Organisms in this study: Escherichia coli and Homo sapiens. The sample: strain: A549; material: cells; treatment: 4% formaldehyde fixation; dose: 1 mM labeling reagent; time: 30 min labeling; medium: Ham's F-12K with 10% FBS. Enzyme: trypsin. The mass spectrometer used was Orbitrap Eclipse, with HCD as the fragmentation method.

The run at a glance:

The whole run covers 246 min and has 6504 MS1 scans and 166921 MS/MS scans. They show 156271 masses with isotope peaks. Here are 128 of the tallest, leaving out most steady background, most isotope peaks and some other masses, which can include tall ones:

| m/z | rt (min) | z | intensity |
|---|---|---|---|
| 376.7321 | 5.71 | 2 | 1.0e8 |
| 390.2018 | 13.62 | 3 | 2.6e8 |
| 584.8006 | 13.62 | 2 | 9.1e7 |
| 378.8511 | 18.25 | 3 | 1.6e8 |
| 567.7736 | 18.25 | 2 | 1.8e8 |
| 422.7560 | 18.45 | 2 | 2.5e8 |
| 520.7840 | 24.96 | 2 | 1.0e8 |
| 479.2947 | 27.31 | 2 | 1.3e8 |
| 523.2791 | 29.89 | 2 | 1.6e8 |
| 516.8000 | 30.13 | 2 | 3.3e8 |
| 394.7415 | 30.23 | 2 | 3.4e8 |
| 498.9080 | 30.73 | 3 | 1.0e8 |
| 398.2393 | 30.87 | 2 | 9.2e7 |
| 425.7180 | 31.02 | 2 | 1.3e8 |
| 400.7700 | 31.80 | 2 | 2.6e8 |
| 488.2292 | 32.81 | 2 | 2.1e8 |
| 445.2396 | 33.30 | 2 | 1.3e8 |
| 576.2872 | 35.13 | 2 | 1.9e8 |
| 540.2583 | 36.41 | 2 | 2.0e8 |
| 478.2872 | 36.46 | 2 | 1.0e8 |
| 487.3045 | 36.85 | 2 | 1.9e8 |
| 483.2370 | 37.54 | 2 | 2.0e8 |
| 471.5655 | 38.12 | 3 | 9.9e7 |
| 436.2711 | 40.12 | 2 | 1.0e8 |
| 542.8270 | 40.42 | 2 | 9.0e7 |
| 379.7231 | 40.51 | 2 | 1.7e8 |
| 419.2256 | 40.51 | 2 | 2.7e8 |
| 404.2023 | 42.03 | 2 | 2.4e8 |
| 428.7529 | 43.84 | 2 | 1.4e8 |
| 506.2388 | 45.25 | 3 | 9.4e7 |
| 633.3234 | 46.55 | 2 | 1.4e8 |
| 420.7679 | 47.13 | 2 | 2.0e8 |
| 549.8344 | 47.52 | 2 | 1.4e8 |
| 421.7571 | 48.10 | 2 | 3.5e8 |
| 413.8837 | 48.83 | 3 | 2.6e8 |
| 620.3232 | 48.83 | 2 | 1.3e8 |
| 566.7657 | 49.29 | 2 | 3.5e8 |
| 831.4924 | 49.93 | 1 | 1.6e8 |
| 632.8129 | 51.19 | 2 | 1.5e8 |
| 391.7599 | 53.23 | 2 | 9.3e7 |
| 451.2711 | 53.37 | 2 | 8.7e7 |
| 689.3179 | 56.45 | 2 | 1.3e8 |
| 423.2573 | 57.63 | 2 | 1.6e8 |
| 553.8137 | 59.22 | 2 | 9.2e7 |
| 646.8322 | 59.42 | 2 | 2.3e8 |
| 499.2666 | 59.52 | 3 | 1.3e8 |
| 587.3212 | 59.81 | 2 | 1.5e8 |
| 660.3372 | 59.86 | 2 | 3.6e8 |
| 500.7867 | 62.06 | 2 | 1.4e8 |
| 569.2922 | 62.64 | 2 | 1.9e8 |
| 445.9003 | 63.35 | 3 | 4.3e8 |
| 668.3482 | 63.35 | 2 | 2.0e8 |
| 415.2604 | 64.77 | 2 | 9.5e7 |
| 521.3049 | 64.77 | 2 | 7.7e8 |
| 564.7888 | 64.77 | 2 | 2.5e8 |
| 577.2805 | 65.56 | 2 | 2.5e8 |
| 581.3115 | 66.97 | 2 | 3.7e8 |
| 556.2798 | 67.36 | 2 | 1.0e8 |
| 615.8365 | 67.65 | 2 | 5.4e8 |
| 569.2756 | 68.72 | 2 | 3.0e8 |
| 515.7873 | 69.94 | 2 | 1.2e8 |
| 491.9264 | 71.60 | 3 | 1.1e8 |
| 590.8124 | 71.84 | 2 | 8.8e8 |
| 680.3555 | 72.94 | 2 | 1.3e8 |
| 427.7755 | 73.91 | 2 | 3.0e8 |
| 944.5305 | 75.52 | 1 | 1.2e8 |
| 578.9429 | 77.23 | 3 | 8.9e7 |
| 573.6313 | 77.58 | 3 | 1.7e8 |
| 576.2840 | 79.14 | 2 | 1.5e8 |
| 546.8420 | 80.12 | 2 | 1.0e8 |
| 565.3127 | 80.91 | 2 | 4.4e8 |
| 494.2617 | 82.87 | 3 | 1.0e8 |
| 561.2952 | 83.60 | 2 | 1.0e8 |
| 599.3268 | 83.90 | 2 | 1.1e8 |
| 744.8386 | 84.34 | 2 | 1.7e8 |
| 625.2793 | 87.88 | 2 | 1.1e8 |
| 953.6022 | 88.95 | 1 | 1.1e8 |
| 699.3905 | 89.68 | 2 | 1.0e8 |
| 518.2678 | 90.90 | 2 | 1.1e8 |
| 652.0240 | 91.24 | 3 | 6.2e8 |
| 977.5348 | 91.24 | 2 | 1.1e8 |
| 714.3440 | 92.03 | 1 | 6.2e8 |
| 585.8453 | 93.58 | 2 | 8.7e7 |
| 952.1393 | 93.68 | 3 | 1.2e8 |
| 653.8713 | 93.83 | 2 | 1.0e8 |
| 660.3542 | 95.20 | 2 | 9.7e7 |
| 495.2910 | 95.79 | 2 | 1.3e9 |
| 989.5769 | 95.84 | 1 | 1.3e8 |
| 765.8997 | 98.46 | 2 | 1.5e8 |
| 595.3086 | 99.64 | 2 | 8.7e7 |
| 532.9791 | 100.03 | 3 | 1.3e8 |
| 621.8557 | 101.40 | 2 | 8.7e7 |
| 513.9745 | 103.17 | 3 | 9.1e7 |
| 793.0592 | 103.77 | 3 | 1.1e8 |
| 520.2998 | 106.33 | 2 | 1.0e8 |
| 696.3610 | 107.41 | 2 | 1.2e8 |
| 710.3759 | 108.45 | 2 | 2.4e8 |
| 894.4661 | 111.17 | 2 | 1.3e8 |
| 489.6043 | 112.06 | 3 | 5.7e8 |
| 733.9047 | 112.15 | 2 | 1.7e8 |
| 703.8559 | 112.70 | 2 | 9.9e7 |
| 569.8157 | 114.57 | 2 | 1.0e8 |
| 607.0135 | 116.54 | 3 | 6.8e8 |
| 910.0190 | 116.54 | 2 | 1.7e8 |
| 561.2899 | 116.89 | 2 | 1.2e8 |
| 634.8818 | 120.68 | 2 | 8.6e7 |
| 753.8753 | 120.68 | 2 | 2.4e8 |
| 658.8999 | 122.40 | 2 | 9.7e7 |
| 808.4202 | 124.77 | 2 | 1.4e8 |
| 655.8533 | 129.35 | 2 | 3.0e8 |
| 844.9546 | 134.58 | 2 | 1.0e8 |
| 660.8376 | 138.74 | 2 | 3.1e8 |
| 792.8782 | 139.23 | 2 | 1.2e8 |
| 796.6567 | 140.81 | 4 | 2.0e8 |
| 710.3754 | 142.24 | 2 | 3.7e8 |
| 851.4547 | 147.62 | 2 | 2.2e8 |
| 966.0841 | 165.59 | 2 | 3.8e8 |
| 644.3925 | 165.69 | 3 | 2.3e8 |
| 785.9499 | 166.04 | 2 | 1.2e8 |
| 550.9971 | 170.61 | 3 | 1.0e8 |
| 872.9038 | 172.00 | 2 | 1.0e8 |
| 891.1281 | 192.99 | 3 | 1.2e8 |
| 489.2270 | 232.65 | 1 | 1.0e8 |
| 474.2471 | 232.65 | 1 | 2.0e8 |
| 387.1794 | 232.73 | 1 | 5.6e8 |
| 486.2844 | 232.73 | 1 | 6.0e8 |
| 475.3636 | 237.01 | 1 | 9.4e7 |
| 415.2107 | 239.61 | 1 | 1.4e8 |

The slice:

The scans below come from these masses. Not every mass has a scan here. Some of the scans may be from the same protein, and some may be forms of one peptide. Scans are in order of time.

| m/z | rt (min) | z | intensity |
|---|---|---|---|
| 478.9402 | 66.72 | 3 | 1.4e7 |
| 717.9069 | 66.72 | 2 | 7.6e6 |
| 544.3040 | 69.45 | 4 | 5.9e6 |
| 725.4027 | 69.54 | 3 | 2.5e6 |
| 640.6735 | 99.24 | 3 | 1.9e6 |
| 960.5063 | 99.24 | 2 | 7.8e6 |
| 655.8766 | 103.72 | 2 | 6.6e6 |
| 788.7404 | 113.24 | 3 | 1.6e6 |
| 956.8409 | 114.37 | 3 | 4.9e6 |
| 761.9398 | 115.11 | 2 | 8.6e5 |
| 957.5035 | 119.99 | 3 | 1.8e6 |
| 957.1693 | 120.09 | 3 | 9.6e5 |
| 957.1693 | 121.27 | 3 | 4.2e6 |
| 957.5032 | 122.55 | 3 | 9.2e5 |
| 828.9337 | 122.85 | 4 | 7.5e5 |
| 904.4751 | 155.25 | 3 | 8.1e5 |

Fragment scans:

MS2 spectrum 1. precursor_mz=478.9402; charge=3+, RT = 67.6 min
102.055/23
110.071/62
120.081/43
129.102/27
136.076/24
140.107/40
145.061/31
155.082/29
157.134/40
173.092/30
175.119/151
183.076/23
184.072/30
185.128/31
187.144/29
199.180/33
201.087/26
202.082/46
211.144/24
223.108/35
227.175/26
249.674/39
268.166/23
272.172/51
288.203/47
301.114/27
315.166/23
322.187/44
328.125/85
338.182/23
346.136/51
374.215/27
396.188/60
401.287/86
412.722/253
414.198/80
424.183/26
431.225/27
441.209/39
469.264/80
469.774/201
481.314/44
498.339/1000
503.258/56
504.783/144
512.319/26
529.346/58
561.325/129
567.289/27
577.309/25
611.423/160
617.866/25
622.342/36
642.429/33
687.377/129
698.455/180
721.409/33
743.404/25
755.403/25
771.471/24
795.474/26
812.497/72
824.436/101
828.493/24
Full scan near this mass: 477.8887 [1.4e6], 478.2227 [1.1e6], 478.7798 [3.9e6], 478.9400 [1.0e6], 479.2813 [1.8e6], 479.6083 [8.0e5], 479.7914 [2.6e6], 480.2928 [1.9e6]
Fragment ions:
y1: 175.119
y3: 374.215
y4: 503.258
y5: 687.377
y6: 824.436
y6++: 412.722
y7++: 469.264
y8++: 504.783
y9++: 561.325
y10++: 617.866
b2: 201.087
b2-H2O: 183.076
b11-NH3++: 622.342
a1: 102.055
a2: 173.092
int AIH: 322.187
Imm-H: 110.071
Call: EAILAIHK(+56.03)EAQR, probable, 90%

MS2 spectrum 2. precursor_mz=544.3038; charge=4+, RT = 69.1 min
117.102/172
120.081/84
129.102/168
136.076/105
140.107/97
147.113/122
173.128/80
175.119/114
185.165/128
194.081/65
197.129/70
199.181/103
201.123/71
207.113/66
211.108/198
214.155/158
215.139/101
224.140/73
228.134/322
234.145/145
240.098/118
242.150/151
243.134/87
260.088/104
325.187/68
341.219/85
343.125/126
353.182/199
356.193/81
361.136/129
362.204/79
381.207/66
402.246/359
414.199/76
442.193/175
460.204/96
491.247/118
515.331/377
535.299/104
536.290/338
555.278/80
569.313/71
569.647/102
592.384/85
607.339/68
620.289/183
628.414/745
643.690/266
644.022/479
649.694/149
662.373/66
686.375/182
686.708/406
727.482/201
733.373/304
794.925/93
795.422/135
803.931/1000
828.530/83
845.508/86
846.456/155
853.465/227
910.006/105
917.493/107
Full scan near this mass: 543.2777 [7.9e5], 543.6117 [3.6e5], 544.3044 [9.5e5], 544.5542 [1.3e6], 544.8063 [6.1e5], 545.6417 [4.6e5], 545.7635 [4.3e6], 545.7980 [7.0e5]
Fragment ions:
y1: 147.113
y2: 234.145
y3: 362.204
y4: 491.247
y5: 620.289
y6: 733.373
y7: 846.456
y8: 917.493
y13++: 803.931
y13+++: 536.290
y14++: 853.465
y14+++: 569.313
y15++: 910.006
y16+++: 649.694
b2: 228.134
b3: 356.193
y1-H2O: 129.102
y13-H2O++: 794.925
y13-NH3++: 795.422
b2-NH3: 211.108
int QLV: 341.219
y14+++ isotope: 569.647
Call: VQQLVPK(+56.03)RDHALLEEQSK, probable, 85%

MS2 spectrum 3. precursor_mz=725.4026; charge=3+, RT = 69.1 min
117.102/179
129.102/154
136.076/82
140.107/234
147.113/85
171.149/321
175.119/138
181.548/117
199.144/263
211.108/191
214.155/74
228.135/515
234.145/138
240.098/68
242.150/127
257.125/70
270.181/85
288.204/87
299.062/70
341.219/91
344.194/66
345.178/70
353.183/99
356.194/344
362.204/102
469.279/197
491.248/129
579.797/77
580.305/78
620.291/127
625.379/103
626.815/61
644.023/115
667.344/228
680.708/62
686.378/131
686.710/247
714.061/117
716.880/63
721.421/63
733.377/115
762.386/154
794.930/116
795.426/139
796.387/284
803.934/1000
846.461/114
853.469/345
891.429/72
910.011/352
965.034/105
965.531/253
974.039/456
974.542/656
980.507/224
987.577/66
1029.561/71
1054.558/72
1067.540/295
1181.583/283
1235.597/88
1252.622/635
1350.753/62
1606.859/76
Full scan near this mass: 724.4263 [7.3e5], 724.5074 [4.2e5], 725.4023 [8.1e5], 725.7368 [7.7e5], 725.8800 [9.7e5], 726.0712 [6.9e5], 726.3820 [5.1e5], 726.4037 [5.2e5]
The same neutral mass as scan 2, at another charge and at about the same time. Shared peaks include scan 2's y3, y4, y5, y6, y7, y13++, y14++ and y15++.
Fragment ions:
y1: 147.113
y2: 234.145
y3: 362.204
y4: 491.248
y5: 620.291
y6: 733.377
y7: 846.461
y9: 1054.558
y13: 1606.859
y13++: 803.934
y14++: 853.469
y15++: 910.011
y16++: 974.039
b2: 228.135
b3: 356.194
b4: 469.279
b12++: 721.421
y1-H2O: 129.102
y3-H2O: 344.194
y3-NH3: 345.178
y13-H2O++: 794.930
y13-NH3++: 795.426
y16-H2O++: 965.034
y16-NH3++: 965.531
y17-NH3++: 1029.561
b2-NH3: 211.108
int QL-CO: 214.155
int QL: 242.150
int QQ: 257.125
int QLV: 341.219
y16++ isotope: 974.542
Call: VQQLVPK(+56.03)RDHALLEEQSK, probable, 85%

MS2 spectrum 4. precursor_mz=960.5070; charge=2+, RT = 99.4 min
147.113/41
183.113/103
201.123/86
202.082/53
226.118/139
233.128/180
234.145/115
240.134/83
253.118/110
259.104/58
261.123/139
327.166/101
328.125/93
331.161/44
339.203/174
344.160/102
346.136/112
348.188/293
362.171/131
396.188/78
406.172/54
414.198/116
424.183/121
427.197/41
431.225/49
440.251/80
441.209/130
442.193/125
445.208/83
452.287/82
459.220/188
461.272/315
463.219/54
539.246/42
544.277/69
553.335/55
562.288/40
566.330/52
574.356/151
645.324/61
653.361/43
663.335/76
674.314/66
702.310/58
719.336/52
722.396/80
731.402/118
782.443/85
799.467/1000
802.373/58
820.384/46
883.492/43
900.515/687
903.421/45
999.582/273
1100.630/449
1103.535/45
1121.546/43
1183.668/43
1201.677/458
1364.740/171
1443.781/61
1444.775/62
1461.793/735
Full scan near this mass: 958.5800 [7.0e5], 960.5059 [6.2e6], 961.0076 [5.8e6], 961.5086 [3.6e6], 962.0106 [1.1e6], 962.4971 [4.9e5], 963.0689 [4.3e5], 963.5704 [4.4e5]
Fragment ions:
y1: 147.113
y2: 234.145
y3: 348.188
y4: 461.272
y5: 574.356
y7: 799.467
y8: 900.515
y9: 999.582
y10: 1100.630
y11: 1201.677
y12: 1364.740
y13: 1461.793
y13++: 731.402
b2: 201.123
b5: 459.220
b7: 719.336
b8: 820.384
b11: 1121.546
y3-NH3: 331.161
y7-NH3: 782.443
y8-NH3: 883.492
y11-H2O: 1183.668
y13-H2O: 1443.781
y13-NH3: 1444.775
y13-H2O++: 722.396
b2-H2O: 183.113
b3-H2O: 240.134
b4-H2O: 327.166
b5-H2O: 441.209
b5-NH3: 442.193
b6-NH3: 539.246
b7-NH3: 702.310
b8-H2O: 802.373
b9-H2O: 903.421
b11-H2O: 1103.535
a5: 431.225
int SN: 202.082
int PQ: 226.118
int PY-CO: 233.128
int GSN: 259.104
int PY: 261.123
int PQI: 339.203
int PYT-H2O: 344.160
int SGSN: 346.136
int PYT: 362.171
int TPQI: 440.251
int PQII: 452.287
int PYTT: 463.219
int PYTTV: 562.288
int PQIIN: 566.330
int PQIINS: 653.361
int PYTTVT: 663.335
Call: LSGSNPYTTVTPQIINSK, secure, 99%

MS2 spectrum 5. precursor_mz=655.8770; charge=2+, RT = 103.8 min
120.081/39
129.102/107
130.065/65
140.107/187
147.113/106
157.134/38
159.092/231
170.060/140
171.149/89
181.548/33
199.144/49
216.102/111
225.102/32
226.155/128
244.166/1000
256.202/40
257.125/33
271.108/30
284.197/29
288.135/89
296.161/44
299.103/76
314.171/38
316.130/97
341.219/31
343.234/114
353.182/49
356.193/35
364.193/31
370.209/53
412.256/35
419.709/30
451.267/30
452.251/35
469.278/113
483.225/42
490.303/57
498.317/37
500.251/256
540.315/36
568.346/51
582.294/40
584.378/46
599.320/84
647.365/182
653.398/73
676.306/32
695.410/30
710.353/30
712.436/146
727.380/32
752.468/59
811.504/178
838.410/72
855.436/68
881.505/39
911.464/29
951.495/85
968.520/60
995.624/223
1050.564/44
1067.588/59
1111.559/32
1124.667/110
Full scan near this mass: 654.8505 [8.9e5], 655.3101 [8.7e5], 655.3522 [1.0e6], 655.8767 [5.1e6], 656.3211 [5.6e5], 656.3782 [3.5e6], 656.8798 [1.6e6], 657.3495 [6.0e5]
Fragment ions:
y1: 147.113
y2: 244.166
y3: 343.234
y5: 584.378
y6: 712.436
y7: 811.504
y8: 995.624
y8++: 498.317
y9: 1124.667
b2: 316.130
b3: 500.251
b4: 599.320
b5: 727.380
b5++: 364.193
b6: 855.436
b7: 968.520
b8: 1067.588
y1-H2O: 129.102
y2-H2O: 226.155
y6-NH3: 695.410
b3-NH3: 483.225
b4-NH3: 582.294
b5-NH3: 710.353
b6-NH3: 838.410
b6-NH3++: 419.709
b7-NH3: 951.495
b8-NH3: 1050.564
a2: 288.135
precursor-NH3++: 647.365
int K(+56.03)V-CO: 256.202
int QQ: 257.125
int K(+56.03)V: 284.197
int EK(+56.03)-H2O: 296.161
int EK(+56.03): 314.171
int QLV: 341.219
int VQQ: 356.193
int QQL: 370.209
int K(+56.03)VQ: 412.256
int VQQL: 469.278
int K(+56.03)VQQ: 540.315
Imm-W: 159.092
Call: WEK(+56.03)VQQLVPK, probable, 90%

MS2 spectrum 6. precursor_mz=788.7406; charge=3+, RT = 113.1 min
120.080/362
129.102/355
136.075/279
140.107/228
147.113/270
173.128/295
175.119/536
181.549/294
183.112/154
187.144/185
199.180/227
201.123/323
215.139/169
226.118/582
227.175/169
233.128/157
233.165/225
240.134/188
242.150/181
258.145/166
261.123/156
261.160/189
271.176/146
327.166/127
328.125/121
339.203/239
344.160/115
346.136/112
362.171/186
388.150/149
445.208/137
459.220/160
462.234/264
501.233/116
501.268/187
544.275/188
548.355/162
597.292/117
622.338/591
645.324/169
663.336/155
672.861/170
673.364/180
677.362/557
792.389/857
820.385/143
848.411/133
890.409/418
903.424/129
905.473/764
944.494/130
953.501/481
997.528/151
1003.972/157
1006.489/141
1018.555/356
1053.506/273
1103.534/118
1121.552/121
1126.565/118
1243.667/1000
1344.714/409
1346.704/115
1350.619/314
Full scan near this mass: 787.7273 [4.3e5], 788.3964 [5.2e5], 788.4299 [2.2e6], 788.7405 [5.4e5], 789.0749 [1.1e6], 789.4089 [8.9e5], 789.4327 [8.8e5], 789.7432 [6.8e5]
Compared with scan 4, this peptide measures about 444.20 Da heavier. The peaks in common include that scan's b2, b5, b8, b11 and y1. Shifted by that mass: scan 4's y3 to 792.389 (y6 here), y4 to 905.473 (y7 here), y5 to 1018.555 (y8 here), y7 to 1243.667 (y10 here), y8 to 1344.714 (y11 here).
Fragment ions:
y1: 147.113
y3: 462.234
y5: 677.362
y6: 792.389
y7: 905.473
y8: 1018.555
y10: 1243.667
y10++: 622.338
y11: 1344.714
y11++: 672.861
y16++: 953.501
b2: 201.123
b3: 258.145
b5: 459.220
b8: 820.385
b11: 1121.552
y1-H2O: 129.102
y3-NH3: 445.208
y8-NH3++: 501.268
y16-H2O++: 944.494
b2-H2O: 183.112
b3-H2O: 240.134
b4-H2O: 327.166
b9-H2O: 903.424
b11-H2O: 1103.534
a2: 173.128
int II-CO: 199.180
int PQ: 226.118
int II: 227.175
int PY-CO: 233.128
int QI: 242.150
int PY: 261.123
int PQI: 339.203
int PYT-H2O: 344.160
int SGSN: 346.136
int PYT: 362.171
int PYTTVT: 663.336
Imm-Y: 136.075
y11++ isotope: 673.364
Call: LSGSNPYTTVTPQIIN(+0.98)SKWEK, secure, 99%

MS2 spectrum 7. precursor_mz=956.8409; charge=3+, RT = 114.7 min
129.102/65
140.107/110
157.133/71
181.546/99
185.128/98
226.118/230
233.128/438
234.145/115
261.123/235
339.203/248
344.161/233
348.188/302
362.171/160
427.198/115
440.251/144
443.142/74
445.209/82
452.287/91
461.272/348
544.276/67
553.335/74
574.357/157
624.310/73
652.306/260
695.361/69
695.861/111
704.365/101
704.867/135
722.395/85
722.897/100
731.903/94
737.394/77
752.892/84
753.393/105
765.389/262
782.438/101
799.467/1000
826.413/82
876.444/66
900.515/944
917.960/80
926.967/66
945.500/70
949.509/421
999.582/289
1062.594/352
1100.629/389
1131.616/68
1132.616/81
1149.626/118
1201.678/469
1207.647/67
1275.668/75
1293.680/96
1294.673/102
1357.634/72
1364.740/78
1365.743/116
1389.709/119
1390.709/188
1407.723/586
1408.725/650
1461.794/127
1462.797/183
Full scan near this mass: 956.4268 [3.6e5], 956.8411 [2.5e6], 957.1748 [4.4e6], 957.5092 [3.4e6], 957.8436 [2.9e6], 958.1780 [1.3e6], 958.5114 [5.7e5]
Compared with scan 4, this peptide measures about 948.50 Da heavier. Shared peaks include scan 4's y5, y7, y8, y9, y10, y11, y12 and y13. Moved by the same mass: that scan's b2 to 1149.626 (b10 here), b5 to 1407.723 (b13 here).
Fragment ions:
y2: 234.145
y3: 348.188
y4: 461.272
y5: 574.357
y7: 799.467
y8: 900.515
y9: 999.582
y10: 1100.629
y11: 1201.678
y12: 1364.740
y13: 1461.794
b2: 185.128
b6: 652.306
b7: 765.389
b8: 949.509
b9: 1062.594
b10: 1149.626
b12: 1293.680
b13: 1407.723
b13++: 704.365
b14++: 752.892
y1-H2O: 129.102
y7-NH3: 782.438
y13-H2O++: 722.395
b10-H2O: 1131.616
b12-H2O: 1275.668
b13-H2O: 1389.709
b13-H2O++: 695.361
a2: 157.133
a6: 624.310
a7: 737.394
int PQ: 226.118
int PY-CO: 233.128
int PY: 261.123
int PQI: 339.203
int PYT-H2O: 344.161
int PYT: 362.171
int TPQI: 440.251
int PQII: 452.287
b13-H2O++ isotope: 695.861
b13++ isotope: 704.867
y13-H2O++ isotope: 722.897
b14++ isotope: 753.393
b10-H2O isotope: 1132.616
b12 isotope: 1294.673
y12 isotope: 1365.743
b13-H2O isotope: 1390.709
b13 isotope: 1408.725
y13 isotope: 1462.797
Call: IAESNHIK(+56.03)LSGSNPYTTVTPQIINSK, probable, 90%

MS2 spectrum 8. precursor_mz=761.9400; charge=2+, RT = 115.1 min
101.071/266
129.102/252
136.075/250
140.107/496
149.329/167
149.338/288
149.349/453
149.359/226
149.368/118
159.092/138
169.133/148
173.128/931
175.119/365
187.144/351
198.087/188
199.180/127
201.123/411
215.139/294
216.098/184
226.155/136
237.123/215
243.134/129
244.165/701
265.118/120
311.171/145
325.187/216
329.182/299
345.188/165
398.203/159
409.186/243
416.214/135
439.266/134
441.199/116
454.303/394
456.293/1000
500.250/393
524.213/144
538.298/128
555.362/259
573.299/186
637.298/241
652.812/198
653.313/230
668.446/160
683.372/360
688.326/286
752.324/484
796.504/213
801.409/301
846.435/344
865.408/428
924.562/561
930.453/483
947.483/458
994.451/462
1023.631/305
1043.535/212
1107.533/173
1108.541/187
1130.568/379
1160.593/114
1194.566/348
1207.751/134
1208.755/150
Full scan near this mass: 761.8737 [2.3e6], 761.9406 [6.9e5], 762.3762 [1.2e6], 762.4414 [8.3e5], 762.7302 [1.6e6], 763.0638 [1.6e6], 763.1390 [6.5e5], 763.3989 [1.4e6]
Relative to scan 5, the neutral mass is about 212.13 Da heavier. The peaks in common include scan 5's b3. Shifted by that mass: that scan's y2 to 456.293 (y3 here), y3 to 555.362 (y4 here), y5 to 796.504 (y6 here), y6 to 924.562 (y7 here), y7 to 1023.631 (y8 here).
Fragment ions:
y1: 175.119
y3: 456.293
y4: 555.362
y5: 668.446
y6: 796.504
y7: 924.562
y8: 1023.631
y9: 1207.751
b3: 500.250
y3-NH3: 439.266
Imm-Q: 101.071
Imm-W: 159.092
y9 isotope: 1208.755
Call: WEK(+56.03)VQQLVPK(+56.03)R, probable, 90%

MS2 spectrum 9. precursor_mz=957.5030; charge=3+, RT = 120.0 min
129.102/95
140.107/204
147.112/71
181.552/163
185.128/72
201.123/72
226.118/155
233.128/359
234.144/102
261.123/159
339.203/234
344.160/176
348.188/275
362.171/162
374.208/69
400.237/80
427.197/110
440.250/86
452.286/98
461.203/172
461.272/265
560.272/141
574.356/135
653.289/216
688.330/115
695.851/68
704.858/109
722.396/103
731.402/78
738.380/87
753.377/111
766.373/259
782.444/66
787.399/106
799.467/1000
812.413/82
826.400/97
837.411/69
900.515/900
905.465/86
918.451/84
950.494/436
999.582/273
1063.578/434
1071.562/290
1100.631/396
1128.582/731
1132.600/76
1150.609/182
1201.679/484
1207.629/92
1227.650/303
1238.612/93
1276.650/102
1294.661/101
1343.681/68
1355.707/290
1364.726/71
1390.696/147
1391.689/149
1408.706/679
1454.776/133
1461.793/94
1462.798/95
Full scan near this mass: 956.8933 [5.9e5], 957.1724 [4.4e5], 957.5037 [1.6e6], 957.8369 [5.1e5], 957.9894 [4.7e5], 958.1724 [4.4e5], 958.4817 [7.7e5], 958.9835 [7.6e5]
Compared with scan 7, the neutral mass is about 1.99 Da heavier. Recurring here: that scan's y4, y5, y7, y8, y9, y10, y11 and y13.
Fragment ions:
y1: 147.112
y2: 234.144
y3: 348.188
y4: 461.272
y5: 574.356
y7: 799.467
y7++: 400.237
y8: 900.515
y9: 999.582
y10: 1100.631
y11: 1201.679
y13: 1461.793
y13++: 731.402
y24++: 1343.681
b2: 185.128
y1-H2O: 129.102
y7-NH3: 782.444
y13-H2O++: 722.396
b13-H2O: 1391.689
b15-H2O++: 826.400
int PQI: 339.203
int PYT-H2O: 344.160
int PYT: 362.171
int TPQI: 440.250
int PQII: 452.286
y13 isotope: 1462.798
Call: IAESNHIK(+58.01)LSGSNPYTTVTPQIINSK, uncertain, 60%

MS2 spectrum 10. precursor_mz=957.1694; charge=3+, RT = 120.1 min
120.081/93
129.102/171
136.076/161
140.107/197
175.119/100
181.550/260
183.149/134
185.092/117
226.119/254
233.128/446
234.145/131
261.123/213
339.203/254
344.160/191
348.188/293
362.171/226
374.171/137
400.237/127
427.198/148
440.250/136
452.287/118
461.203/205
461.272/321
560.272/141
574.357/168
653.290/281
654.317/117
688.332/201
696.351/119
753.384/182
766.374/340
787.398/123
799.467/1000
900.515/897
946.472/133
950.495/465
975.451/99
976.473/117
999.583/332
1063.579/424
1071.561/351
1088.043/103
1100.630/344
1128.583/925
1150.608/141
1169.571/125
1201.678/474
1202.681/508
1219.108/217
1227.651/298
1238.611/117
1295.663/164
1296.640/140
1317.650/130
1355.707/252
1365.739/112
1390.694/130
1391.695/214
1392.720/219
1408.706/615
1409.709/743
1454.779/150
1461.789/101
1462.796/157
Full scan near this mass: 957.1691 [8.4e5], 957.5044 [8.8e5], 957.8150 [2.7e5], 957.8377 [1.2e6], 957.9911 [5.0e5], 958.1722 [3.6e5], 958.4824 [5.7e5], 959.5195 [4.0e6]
Compared with scan 7, this peptide measures about 0.99 Da heavier. Shared peaks include scan 7's y4, y5, y7, y8, y9, y10, y11 and y13. Shifted by that mass, divided by the ion's charge: that scan's b13 to 1408.706, b14++ to 753.384.
Fragment ions:
y2: 234.145
y3: 348.188
y4: 461.272
y5: 574.357
y7: 799.467
y7++: 400.237
y8: 900.515
y9: 999.583
y10: 1100.630
y11: 1201.678
y13: 1461.789
b13: 1408.706
b14++: 753.384
y1-H2O: 129.102
b13-NH3: 1391.695
b13-NH3++: 696.351
int PQ: 226.119
int PY-CO: 233.128
int PY: 261.123
int PQI: 339.203
int PYT-H2O: 344.160
int PYT: 362.171
int TPQI: 440.250
int PQII: 452.287
Imm-Y: 136.076
y11 isotope: 1202.681
b13 isotope: 1409.709
y13 isotope: 1462.796
Call: IAESNHIK(+57.02)LSGSNPYTTVTPQIINSK, uncertain, 50%; alternatively IAESNH(+57.02)IKLSGSNPYTTVTPQIINSK, outside chance, 15%
Too few site-determining ions to place the modification firmly.

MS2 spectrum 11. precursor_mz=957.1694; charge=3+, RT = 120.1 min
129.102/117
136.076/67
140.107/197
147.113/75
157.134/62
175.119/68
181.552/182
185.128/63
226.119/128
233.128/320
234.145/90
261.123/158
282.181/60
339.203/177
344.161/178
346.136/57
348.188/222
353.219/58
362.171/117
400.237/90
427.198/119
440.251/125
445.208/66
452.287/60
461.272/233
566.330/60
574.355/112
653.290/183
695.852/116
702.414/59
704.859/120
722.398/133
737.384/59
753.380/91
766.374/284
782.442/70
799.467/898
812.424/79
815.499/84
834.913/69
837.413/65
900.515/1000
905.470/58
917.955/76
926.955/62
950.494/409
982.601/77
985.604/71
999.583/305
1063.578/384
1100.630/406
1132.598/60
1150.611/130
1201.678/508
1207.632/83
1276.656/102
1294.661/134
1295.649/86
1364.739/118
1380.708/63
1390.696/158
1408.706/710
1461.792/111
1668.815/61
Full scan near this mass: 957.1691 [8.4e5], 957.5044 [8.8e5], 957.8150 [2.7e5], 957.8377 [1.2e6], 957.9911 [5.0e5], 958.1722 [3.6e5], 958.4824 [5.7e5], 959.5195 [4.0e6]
Relative to scan 7, the neutral mass is about 0.99 Da heavier. Shared peaks include that scan's y5, y7, y8, y9, y10, y11, y12 and y13. Shifted by that mass: scan 7's b8 to 950.494, b9 to 1063.578, b10 to 1150.611, b12 to 1294.661, b13 to 1408.706.
Fragment ions:
y1: 147.113
y2: 234.145
y3: 348.188
y4: 461.272
y5: 574.355
y6: 702.414
y7: 799.467
y7++: 400.237
y8: 900.515
y9: 999.583
y10: 1100.630
y11: 1201.678
y12: 1364.739
y13: 1461.792
b2: 185.128
b8: 950.494
b9: 1063.578
b10: 1150.611
b11: 1207.632
b12: 1294.661
b13: 1408.706
b13++: 704.859
b14++: 753.380
b15: 1668.815
b15++: 834.913
y1-H2O: 129.102
y7-NH3: 782.442
y13-H2O++: 722.398
b10-H2O: 1132.598
b12-H2O: 1276.656
b13-H2O: 1390.696
b13-H2O++: 695.852
b17-H2O++: 926.955
a2: 157.134
int PQ: 226.119
int PY-CO: 233.128
int PY: 261.123
int PQI: 339.203
int PYT-H2O: 344.161
int SGSN: 346.136
int PYT: 362.171
int TPQI: 440.251
int PQII: 452.287
int PQIIN: 566.330
Imm-Y: 136.076
Call: IAESNHIK(+57.02)LSGSNPYTTVTPQIINSK, uncertain, 50%; alternatively IAESNH(+57.02)IKLSGSNPYTTVTPQIINSK, outside chance, 15%
Too few site-determining ions to place the modification firmly.

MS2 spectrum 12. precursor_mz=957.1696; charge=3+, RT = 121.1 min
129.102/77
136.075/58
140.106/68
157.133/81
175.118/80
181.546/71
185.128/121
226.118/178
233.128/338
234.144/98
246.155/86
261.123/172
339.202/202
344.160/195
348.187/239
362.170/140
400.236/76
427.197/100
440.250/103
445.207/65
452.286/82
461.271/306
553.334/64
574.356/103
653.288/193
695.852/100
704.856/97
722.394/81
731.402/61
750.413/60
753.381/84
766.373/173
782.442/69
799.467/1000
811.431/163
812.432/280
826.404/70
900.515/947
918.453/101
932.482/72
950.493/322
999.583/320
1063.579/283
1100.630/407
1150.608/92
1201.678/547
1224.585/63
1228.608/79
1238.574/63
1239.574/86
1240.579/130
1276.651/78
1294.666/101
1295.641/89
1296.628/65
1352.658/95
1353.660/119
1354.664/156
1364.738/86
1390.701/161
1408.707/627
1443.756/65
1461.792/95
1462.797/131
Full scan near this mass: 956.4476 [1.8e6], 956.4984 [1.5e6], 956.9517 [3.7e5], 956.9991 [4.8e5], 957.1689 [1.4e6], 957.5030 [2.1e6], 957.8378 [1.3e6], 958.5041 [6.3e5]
Compared with scan 7, the neutral mass is about 0.99 Da heavier. Recurring here: that scan's y5, y7, y8, y9, y10, y11, y12 and y13. Shifted by that mass: that scan's b8 to 950.493, b9 to 1063.579, b10 to 1150.608, b12 to 1294.666, b13 to 1408.707.
Fragment ions:
y2: 234.144
y3: 348.187
y4: 461.271
y5: 574.356
y7: 799.467
y7++: 400.236
y8: 900.515
y9: 999.583
y10: 1100.630
y11: 1201.678
y12: 1364.738
y13: 1461.792
y13++: 731.402
b2: 185.128
b8: 950.493
b9: 1063.579
b10: 1150.608
b12: 1294.666
b13: 1408.707
b13++: 704.856
b14++: 753.381
y1-H2O: 129.102
y7-NH3: 782.442
y13-H2O++: 722.394
b8-H2O: 932.482
b12-H2O: 1276.651
b13-H2O: 1390.701
b13-H2O++: 695.852
b15-NH3++: 826.404
a2: 157.133
int PQ: 226.118
int PY-CO: 233.128
int PY: 261.123
int PQI: 339.202
int PYT-H2O: 344.160
int PYT: 362.170
int TPQI: 440.250
int PQII: 452.286
Imm-Y: 136.075
y13 isotope: 1462.797
Call: IAESNHIK(+57.02)LSGSNPYTTVTPQIINSK, uncertain, 50%; alternatively IAESNH(+57.02)IKLSGSNPYTTVTPQIINSK, outside chance, 15%
Too few site-determining ions to place the modification firmly.

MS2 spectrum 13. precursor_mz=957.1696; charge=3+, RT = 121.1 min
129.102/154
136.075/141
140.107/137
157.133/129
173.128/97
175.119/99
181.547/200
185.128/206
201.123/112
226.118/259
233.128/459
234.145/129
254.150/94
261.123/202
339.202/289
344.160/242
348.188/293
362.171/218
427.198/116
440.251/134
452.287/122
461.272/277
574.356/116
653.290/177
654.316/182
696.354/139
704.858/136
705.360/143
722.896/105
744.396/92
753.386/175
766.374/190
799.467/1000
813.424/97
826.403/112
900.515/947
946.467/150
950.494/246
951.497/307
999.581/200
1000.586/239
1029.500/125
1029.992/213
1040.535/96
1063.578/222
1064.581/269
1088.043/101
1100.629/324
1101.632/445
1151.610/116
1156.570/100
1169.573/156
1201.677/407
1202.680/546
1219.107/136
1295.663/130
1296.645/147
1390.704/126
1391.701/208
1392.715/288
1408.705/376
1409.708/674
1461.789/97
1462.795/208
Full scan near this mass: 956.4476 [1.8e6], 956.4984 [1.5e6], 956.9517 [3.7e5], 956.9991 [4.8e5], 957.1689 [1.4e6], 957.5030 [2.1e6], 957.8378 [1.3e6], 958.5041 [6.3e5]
Against scan 7, this peptide measures about 0.99 Da heavier. Recurring here: that scan's y4, y5, y7, y8, y9, y10, y11 and y13. Moved by the same mass, divided by the ion's charge: scan 7's b8 to 950.494, b9 to 1063.578, b13 to 1408.705, b13++ to 704.858, b14++ to 753.386.
Fragment ions:
y2: 234.145
y3: 348.188
y4: 461.272
y5: 574.356
y7: 799.467
y8: 900.515
y9: 999.581
y10: 1100.629
y11: 1201.677
y13: 1461.789
b2: 185.128
b8: 950.494
b9: 1063.578
b13: 1408.705
b13++: 704.858
b14++: 753.386
y1-H2O: 129.102
b13-H2O: 1390.704
b13-NH3: 1391.701
b13-NH3++: 696.354
b15-NH3++: 826.403
a2: 157.133
precursor-NH3+++: 951.497
int LS-CO: 173.128
int LS: 201.123
int PQ: 226.118
int PY-CO: 233.128
int PY: 261.123
int PQI: 339.202
int PYT-H2O: 344.160
int PYT: 362.171
int TPQI: 440.251
int PQII: 452.287
Imm-Y: 136.075
b13++ isotope: 705.360
y9 isotope: 1000.586
b9 isotope: 1064.581
y10 isotope: 1101.632
y11 isotope: 1202.680
b13-NH3 isotope: 1392.715
Call: IAESNHIK(+57.02)LSGSNPYTTVTPQIINSK, uncertain, 50%; alternatively IAESNH(+57.02)IKLSGSNPYTTVTPQIINSK, outside chance, 15%
Too few site-determining ions to place the modification firmly.

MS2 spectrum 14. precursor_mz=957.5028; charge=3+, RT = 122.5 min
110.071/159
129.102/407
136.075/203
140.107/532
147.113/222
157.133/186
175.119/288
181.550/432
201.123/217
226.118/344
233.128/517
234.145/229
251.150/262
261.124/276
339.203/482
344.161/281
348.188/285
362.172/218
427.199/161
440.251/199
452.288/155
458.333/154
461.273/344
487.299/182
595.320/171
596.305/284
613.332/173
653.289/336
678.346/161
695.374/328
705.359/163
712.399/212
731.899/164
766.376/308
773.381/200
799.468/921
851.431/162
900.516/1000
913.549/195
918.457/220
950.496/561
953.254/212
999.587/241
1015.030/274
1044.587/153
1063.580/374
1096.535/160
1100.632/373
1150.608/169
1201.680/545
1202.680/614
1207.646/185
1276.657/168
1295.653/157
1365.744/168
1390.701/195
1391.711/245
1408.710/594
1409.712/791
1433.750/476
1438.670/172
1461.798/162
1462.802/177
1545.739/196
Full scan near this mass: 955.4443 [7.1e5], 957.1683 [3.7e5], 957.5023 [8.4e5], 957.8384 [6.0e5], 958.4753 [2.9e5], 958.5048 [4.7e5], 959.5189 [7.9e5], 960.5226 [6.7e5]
Fragment ions:
y1: 147.113
y2: 234.145
y3: 348.188
y4: 461.273
y7: 799.468
y8: 900.516
y9: 999.587
y10: 1100.632
y11: 1201.680
y13: 1461.798
b12: 1295.653
b13: 1409.712
b13++: 705.359
y1-H2O: 129.102
b11-NH3++: 596.305
a2: 157.133
int PQI: 339.203
int PYT-H2O: 344.161
int PYT: 362.172
int TPQI: 440.251
int PQII: 452.288
Imm-H: 110.071
Imm-Y: 136.075
y11 isotope: 1202.680
y13 isotope: 1462.802
Call: IAESNHIK(+58.01)LSGSNPYTTVTPQIINSK, outside chance, 30%

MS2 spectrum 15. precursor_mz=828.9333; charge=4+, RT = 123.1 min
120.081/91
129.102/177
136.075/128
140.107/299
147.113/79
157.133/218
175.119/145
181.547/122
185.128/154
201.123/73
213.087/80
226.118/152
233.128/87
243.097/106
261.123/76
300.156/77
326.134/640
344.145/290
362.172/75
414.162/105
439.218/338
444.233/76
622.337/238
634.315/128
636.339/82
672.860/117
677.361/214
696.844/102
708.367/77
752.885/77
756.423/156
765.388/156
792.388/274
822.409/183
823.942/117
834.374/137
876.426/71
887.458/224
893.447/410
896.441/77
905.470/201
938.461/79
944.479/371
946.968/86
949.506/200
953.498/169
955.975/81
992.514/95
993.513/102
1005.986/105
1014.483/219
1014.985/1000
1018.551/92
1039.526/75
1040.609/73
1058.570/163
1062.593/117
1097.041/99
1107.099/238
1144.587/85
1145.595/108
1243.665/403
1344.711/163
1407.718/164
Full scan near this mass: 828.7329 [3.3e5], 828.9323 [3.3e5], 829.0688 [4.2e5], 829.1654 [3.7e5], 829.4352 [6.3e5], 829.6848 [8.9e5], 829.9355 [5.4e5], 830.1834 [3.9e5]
Fragment ions:
y1: 147.113
y5: 677.361
y6: 792.388
y7: 905.470
y8: 1018.551
y10: 1243.665
y10++: 622.337
y11: 1344.711
y11++: 672.860
y16++: 953.498
b2: 185.128
b7: 765.388
b8: 949.506
b9: 1062.593
b13: 1407.718
b14++: 752.885
y1-H2O: 129.102
y7-H2O: 887.458
b16-NH3++: 876.426
a2: 157.133
int PYT: 362.172
Imm-Y: 136.075
Call: IAESNHIK(+56.03)LSGSNPYTTVTPQIIN(+0.98)SKWEK, uncertain, 40%

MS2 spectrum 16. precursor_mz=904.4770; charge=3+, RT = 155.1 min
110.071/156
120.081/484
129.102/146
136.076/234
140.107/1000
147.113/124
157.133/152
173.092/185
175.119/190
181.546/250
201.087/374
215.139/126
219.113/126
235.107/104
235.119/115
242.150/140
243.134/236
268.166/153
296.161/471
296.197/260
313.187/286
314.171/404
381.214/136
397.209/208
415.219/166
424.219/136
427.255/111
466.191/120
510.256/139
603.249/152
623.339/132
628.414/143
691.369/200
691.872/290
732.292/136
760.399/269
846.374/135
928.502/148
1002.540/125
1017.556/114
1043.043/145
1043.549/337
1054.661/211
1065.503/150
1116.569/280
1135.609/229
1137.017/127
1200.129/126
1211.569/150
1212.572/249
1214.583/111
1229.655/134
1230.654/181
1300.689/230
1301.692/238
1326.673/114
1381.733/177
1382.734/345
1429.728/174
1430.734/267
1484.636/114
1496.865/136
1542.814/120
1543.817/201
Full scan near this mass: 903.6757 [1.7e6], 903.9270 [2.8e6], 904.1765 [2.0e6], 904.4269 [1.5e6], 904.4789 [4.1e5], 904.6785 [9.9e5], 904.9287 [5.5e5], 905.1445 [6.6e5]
Fragment ions:
y1: 147.113
y3: 381.214
y4: 510.256
y5: 623.339
y6: 760.399
y9: 1116.569
y10: 1229.655
y11: 1300.689
y12: 1429.728
y13: 1542.814
y17++: 1043.043
b2: 201.087
b3: 314.171
y1-H2O: 129.102
b3-H2O: 296.161
a2: 173.092
int EK(+56.03)T-H2O: 397.209
int EK(+56.03)T: 415.219
int LEK(+56.03): 427.255
Imm-H: 110.071
Imm-Y: 136.076
y17++ isotope: 1043.549
y10 isotope: 1230.654
y11 isotope: 1301.692
y12 isotope: 1430.734
y13 isotope: 1543.817
Call: EALEK(+56.03)TEK(+56.03)QLEAIDQLHLEYAK, probable, 90%

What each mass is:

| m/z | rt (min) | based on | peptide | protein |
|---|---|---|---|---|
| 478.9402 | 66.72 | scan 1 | EAILAIHK(+56.03)EAQR | ACTN4 |
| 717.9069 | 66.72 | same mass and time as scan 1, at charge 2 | EAILAIHK(+56.03)EAQR | ACTN4 |
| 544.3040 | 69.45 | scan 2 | VQQLVPK(+56.03)RDHALLEEQSK | ACTN4 |
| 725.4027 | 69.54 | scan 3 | VQQLVPK(+56.03)RDHALLEEQSK | ACTN4 |
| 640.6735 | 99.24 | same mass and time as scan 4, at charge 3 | LSGSNPYTTVTPQIINSK | ACTN4 |
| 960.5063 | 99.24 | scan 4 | LSGSNPYTTVTPQIINSK | ACTN4 |
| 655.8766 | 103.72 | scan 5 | WEK(+56.03)VQQLVPK | ACTN4 |
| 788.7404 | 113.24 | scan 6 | LSGSNPYTTVTPQIIN(+0.98)SKWEK | ACTN4 |
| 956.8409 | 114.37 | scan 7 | IAESNHIK(+56.03)LSGSNPYTTVTPQIINSK | ACTN4 |
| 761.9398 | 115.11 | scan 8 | WEK(+56.03)VQQLVPK(+56.03)R | ACTN4 |
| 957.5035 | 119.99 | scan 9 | IAESNHIK(+58.01)LSGSNPYTTVTPQIINSK (uncertain) | ACTN4, if the peptide is right |
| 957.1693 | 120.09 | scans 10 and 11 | IAESNHIK(+57.02)LSGSNPYTTVTPQIINSK (uncertain) | ACTN4, if the peptide is right |
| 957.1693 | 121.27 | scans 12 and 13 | IAESNHIK(+57.02)LSGSNPYTTVTPQIINSK (uncertain) | ACTN4, if the peptide is right |
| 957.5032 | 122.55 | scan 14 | IAESNHIK(+58.01)LSGSNPYTTVTPQIINSK (only a guess) | ACTN4, if the peptide is right |
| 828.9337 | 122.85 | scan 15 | IAESNHIK(+56.03)LSGSNPYTTVTPQIIN(+0.98)SKWEK (only a guess) | ACTN4, if the peptide is right |
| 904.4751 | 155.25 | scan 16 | EALEK(+56.03)TEK(+56.03)QLEAIDQLHLEYAK | ACTN4 |

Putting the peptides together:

- Scans 1, 2, 3, 4, 5, 6, 7, 8 and 16: 8 peptides of Alpha-actinin-4 (ACTN4, O43707). These scans cover residues 514-535 and 585-643 of its 911 residues. Scans 9, 10, 11, 12, 13, 14 and 15 may belong here too.